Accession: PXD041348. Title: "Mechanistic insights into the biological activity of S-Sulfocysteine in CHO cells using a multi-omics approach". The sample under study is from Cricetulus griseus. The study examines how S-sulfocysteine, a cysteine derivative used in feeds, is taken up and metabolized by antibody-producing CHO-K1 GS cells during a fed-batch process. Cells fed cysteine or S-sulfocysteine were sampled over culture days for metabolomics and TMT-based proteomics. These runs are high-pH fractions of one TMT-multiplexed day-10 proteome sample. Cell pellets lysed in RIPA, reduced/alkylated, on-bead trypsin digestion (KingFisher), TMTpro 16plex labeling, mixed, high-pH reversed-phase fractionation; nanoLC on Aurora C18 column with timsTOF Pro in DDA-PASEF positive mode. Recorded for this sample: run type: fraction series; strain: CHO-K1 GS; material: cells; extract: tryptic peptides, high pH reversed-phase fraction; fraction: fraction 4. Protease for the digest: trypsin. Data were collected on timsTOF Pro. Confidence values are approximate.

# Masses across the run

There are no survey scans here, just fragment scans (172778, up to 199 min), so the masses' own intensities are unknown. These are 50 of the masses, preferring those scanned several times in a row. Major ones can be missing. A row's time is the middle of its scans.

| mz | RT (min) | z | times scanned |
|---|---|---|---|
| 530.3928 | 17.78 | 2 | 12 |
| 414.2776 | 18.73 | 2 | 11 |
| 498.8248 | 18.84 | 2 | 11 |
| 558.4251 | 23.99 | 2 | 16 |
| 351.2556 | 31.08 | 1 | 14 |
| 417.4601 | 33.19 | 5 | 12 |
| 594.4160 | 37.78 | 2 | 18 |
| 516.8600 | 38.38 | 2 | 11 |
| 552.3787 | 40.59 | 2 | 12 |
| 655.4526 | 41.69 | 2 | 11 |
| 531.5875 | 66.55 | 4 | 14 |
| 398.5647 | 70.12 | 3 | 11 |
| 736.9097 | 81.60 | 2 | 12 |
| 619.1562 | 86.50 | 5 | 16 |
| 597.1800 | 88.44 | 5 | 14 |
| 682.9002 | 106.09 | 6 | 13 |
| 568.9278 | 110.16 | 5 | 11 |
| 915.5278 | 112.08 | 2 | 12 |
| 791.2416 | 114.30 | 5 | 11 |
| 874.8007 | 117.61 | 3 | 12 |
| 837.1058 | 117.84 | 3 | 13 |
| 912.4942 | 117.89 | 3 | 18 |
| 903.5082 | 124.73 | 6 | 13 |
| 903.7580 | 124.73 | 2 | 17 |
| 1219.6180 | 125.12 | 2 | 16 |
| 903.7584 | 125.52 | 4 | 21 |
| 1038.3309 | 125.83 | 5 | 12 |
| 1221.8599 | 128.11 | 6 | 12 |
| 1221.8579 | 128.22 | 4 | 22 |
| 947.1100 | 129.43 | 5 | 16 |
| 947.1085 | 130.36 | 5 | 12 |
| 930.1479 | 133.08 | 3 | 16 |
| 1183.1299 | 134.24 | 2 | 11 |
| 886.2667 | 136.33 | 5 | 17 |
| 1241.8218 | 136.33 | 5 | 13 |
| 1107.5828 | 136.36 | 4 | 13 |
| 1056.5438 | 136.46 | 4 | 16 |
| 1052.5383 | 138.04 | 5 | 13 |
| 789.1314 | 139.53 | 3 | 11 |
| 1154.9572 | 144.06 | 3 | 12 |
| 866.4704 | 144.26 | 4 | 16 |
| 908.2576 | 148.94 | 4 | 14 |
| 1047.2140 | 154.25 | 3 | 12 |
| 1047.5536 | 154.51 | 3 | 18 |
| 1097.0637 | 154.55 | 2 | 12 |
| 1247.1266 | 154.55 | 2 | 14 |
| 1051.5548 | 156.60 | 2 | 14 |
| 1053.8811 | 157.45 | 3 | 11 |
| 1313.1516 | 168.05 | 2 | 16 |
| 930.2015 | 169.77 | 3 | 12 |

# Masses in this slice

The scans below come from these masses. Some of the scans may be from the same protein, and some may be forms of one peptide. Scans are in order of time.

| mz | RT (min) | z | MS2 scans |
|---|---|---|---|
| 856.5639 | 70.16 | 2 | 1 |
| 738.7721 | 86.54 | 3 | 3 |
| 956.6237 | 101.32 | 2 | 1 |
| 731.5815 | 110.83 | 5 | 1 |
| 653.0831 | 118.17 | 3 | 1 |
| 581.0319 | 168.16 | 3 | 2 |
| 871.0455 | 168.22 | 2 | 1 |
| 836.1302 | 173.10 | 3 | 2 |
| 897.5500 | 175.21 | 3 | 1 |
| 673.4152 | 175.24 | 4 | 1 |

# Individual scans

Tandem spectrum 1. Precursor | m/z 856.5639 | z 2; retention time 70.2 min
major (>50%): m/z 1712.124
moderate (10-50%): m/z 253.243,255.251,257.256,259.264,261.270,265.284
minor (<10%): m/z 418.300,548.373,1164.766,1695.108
Fragment ions:
mz,ion
548.373,y2
418.300,b1
1164.766,b5
1712.124,precursor
Possible peptides:
* (tmtpro)-LVSQK(tmtpro)PK(tmtpro) [high, 90%]

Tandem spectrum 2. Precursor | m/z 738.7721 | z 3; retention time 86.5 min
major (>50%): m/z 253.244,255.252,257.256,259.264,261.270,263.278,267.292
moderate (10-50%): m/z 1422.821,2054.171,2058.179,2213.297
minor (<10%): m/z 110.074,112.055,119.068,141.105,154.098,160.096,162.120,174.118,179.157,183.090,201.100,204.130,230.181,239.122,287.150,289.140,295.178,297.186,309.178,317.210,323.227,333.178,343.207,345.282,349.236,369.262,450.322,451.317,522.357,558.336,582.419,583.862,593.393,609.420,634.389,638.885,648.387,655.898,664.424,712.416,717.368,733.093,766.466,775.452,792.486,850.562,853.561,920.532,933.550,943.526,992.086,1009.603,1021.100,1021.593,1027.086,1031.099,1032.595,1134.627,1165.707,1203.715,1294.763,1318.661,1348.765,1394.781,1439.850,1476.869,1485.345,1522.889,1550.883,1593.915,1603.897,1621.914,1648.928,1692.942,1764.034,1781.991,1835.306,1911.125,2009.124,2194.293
Fragment ions:
mz,ion
451.317,y1
522.357,y2
593.393,y3
664.424,y4
792.486,y5
920.532,y6
369.262,b1 2+
1165.707,b4
1294.763,b5
1422.821,b6
1550.883,b7
1621.914,b8
1692.942,b9
775.452,y5-NH3
638.885,b5-H2O 2+
1603.897,b8-H2O
1522.889,a7
1593.915,a8
733.093,precursor-NH3 3+
Possible peptides:
* (tmtpro)-K(tmtpro)LWEEQQAAAK(tmtpro) [high, 90%]

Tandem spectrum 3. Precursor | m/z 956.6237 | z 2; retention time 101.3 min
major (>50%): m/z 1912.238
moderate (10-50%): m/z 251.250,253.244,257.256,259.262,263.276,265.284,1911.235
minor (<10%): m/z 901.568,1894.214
Fragment ions:
mz,ion
901.568,b5
1912.238,precursor
Possible peptides:
* (tmtpro)-LLELQAGK(tmtpro)K(tmtpro) [low, 60%]
* other [low, 40%]

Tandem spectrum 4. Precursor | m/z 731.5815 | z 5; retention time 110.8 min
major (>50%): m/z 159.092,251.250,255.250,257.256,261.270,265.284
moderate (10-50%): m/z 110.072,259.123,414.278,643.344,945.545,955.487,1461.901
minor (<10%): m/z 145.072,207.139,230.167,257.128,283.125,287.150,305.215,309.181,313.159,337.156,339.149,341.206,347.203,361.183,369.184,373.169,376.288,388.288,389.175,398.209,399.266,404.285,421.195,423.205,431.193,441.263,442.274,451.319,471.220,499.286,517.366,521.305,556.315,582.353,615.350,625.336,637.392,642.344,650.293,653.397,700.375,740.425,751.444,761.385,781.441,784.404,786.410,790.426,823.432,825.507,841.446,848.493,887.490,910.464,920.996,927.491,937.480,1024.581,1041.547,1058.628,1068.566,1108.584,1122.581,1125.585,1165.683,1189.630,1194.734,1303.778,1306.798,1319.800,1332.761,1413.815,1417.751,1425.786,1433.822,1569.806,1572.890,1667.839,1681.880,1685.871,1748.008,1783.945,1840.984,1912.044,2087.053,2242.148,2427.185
Fragment ions:
mz,ion
451.319,y1
582.353,y2
653.397,y3
740.425,y4
887.490,y5
1319.800,y6
1783.945,y10
1840.984,y11
920.996,y11 2+
1912.044,y12
2242.148,y15
442.274,b1
499.286,b2
556.315,b3
643.344,b4
841.446,b6
955.487,b7
1068.566,b8
1125.585,b9
1569.806,y24-NH3 2+
625.336,b4-H2O
823.432,b6-H2O
937.480,b7-H2O
1108.584,b9-NH3
414.278,a1
615.350,a4
927.491,a7
110.072,imm. H
159.092,imm. W
305.215,tag ion
Possible peptides:
* (tmtpro)-HGGSPTNLGTWGSWAGPDHDK(tmtpro)FSAMK(tmtpro) [very high, 99%]
Apparently also in the isolation window: (tmtpro)-VLPPNWK(tmtpro) (2+), giving b2 517.366, y2 637.392, y3 751.444, b5 825.507, y4 848.493, y5 945.545, y6 1058.628

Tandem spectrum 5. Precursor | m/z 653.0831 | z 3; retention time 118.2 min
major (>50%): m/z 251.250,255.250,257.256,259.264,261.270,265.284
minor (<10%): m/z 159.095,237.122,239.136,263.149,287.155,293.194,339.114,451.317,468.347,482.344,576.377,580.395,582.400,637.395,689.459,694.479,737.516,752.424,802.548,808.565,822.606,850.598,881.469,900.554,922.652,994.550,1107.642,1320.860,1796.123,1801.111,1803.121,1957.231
Fragment ions:
mz,ion
451.317,y1
637.395,y2
752.424,y3
881.469,y4
994.550,y5
1107.642,y6
737.516,b1
850.598,b2
482.344,b3 2+
822.606,a2
1957.231,precursor
Possible peptides:
* (tmtpro)-K(tmtpro)ILIEDWK(tmtpro) [high, 90%]

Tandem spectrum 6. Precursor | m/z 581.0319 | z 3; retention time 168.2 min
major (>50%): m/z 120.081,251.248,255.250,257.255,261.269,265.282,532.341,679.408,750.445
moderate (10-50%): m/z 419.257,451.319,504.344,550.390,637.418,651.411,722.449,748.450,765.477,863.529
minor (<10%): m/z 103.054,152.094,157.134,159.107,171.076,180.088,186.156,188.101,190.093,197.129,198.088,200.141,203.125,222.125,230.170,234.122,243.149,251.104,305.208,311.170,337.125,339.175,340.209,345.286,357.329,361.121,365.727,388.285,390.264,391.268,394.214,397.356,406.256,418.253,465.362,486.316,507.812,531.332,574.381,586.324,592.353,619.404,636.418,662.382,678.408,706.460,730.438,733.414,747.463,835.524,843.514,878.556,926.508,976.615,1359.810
Fragment ions:
mz,ion
451.319,y1
550.390,y2
637.418,y3
765.477,y4
878.556,y5
419.257,b1
532.341,b2
679.408,b3
750.445,b4
863.529,b5
976.615,b6
619.404,y3-H2O
747.463,y4-H2O
748.450,y4-NH3
662.382,b3-NH3
733.414,b4-NH3
504.344,a2
651.411,a3
722.449,a4
120.081,imm. F
Possible peptides:
* (tmtpro)-NIFAILQSVK(tmtpro) [very high, 99%]

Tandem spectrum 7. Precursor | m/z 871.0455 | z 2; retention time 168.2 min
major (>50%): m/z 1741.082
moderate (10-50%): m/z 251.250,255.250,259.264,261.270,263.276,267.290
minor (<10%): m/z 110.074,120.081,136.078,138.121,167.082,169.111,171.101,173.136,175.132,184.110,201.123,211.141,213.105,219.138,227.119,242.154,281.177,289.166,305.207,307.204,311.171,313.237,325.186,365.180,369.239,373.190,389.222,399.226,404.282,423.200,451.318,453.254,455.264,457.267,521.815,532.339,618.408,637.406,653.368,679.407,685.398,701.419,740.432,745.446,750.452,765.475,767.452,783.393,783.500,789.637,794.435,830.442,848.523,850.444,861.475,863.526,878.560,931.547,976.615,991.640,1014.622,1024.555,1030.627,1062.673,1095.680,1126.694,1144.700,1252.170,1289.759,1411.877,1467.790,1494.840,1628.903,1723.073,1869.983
Same neutral mass as scan 6, in a different charge state and at about the same time. Recurring here: that scan's b2, b3, b5, b6, y1, y4 and y5.
Fragment ions:
mz,ion
451.318,y1
765.475,y4
878.560,y5
991.640,y6
1062.673,y7
532.339,b2
679.407,b3
863.526,b5
976.615,b6
1741.082,precursor
120.081,imm. F
Possible peptides:
* (tmtpro)-NIFAILQSVK(tmtpro) [high, 90%]

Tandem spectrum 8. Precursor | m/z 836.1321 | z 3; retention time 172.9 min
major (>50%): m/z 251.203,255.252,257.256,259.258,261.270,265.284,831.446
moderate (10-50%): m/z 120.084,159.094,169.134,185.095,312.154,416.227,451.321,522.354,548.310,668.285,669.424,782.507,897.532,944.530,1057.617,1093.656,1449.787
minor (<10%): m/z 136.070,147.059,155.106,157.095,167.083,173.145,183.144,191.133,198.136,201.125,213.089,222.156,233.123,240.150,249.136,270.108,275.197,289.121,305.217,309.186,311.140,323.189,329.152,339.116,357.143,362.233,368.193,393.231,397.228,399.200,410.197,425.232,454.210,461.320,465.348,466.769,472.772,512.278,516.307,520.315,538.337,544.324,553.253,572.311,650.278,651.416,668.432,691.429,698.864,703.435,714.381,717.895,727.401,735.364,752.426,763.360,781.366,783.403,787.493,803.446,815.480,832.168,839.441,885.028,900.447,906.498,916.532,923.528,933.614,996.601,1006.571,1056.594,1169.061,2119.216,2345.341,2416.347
Fragment ions:
mz,ion
451.321,y1
522.354,y2
669.424,y3
782.507,y4
897.532,y5
996.601,y6
1093.656,y7
1449.787,y11
362.233,b1
548.310,b2
831.446,b4
944.530,b5
1057.617,b6
651.416,y3-H2O
520.315,a2
803.446,a4
916.532,a5
270.108,internal-PDG
312.154,internal-PVD
159.094,imm. W
Possible peptides:
* (tmtpro)-GWPWLLPDGSPVDIFAK(tmtpro) [very high, 99%]

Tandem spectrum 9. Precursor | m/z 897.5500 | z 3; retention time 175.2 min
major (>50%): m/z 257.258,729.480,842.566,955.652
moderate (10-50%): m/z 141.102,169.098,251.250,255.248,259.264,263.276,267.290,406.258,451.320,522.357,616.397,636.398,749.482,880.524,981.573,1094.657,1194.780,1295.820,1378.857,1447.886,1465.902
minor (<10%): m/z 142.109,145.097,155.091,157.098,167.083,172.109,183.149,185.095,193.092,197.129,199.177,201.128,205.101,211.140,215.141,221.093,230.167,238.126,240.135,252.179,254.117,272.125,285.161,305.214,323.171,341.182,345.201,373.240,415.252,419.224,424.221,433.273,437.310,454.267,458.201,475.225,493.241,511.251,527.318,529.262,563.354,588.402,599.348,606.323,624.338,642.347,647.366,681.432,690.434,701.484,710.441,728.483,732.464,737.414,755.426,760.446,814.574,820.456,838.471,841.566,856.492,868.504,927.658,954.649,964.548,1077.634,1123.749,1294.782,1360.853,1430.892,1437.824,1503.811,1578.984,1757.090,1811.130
Fragment ions:
mz,ion
451.320,y1
522.357,y2
636.398,y3
749.482,y4
880.524,y5
981.573,y6
1094.657,y7
1294.782,y9
868.504,y14 2+
406.258,b1
616.397,b3
729.480,b4
842.566,b5
955.652,b6
1123.749,b8
1194.780,b9
1295.820,b10
1811.130,b15
732.464,y4-NH3
964.548,y6-NH3
1077.634,y7-NH3
1378.857,b11-H2O
1465.902,b12-H2O
1578.984,b13-H2O
588.402,a3
701.484,a4
814.574,a5
927.658,a6
141.102,internal-PA-CO
169.098,internal-PA
197.129,internal-IT-H2O
215.141,internal-IT
240.135,internal-PAA
341.182,internal-PAAT
415.252,internal-TSLI
437.310,internal-PIII
529.262,internal-PAATTS
305.214,tag ion
Possible peptides:
* (tmtpro)-TPIIIIPAATTSLITMLNAK(tmtpro) [very high, 99%]

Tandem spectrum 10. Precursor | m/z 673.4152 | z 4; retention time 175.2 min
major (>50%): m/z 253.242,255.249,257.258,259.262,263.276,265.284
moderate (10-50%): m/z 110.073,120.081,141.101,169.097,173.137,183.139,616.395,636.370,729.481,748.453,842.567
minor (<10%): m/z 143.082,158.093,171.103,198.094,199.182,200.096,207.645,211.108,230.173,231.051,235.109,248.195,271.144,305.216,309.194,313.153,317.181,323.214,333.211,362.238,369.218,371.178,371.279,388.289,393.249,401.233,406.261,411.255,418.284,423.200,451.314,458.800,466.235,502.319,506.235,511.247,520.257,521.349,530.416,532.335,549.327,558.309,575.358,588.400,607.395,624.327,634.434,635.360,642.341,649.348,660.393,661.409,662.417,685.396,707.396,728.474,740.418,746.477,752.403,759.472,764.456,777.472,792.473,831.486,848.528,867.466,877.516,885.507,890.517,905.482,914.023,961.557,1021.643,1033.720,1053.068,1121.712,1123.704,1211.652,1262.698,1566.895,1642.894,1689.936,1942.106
The same neutral mass as scan 9, in a different charge state and at about the same time. Recurring here: that scan's b1, b3, b4, b5 and y1.
Fragment ions:
mz,ion
451.314,y1
406.261,b1
616.395,b3
729.481,b4
842.567,b5
740.418,y11-NH3 2+
588.400,a3
305.216,tag ion
Possible peptides:
* (tmtpro)-TPIIIIPAATTSLITMLNAK(tmtpro) [high, 90%]

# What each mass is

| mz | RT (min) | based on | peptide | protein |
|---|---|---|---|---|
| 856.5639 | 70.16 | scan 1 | (tmtpro)-LVSQK(tmtpro)PK(tmtpro) | Glucosidase 2 subunit beta (G3H697) |
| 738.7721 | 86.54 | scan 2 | (tmtpro)-K(tmtpro)LWEEQQAAAK(tmtpro) | Glucosidase 2 subunit beta (G3H697) |
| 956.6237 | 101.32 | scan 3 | (tmtpro)-LLELQAGK(tmtpro)K(tmtpro) (uncertain) | Glucosidase 2 subunit beta (G3H697), if the peptide is right |
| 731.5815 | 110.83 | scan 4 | (tmtpro)-HGGSPTNLGTWGSWAGPDHDK(tmtpro)FSAMK(tmtpro) | Glucosidase 2 subunit beta (G3H697) |
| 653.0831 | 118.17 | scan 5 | (tmtpro)-K(tmtpro)ILIEDWK(tmtpro) | Glucosidase 2 subunit beta (G3H697) |
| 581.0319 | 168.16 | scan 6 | (tmtpro)-NIFAILQSVK(tmtpro) | Cdc73 |
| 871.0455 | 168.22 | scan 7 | (tmtpro)-NIFAILQSVK(tmtpro) | Cdc73 |
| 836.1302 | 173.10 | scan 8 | (tmtpro)-GWPWLLPDGSPVDIFAK(tmtpro) | Cdc73 |
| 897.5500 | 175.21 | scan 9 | (tmtpro)-TPIIIIPAATTSLITMLNAK(tmtpro) | Cdc73 |
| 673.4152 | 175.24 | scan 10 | (tmtpro)-TPIIIIPAATTSLITMLNAK(tmtpro) | Cdc73 |

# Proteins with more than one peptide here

- Scans 1, 2, 4 and 5: 4 peptides of Glucosidase 2 subunit beta (I79_005851, G3H697). These scans cover residues 142-149, 196-206 and 460-492 of its 556 residues. Scan 3 may belong here too.
- Scans 6, 7, 8, 9 and 10: 3 peptides of Parafibromin (Cdc73, A0A8C2N0A2). These scans cover residues 248-257, 359-378 and 456-472 of its 531 residues.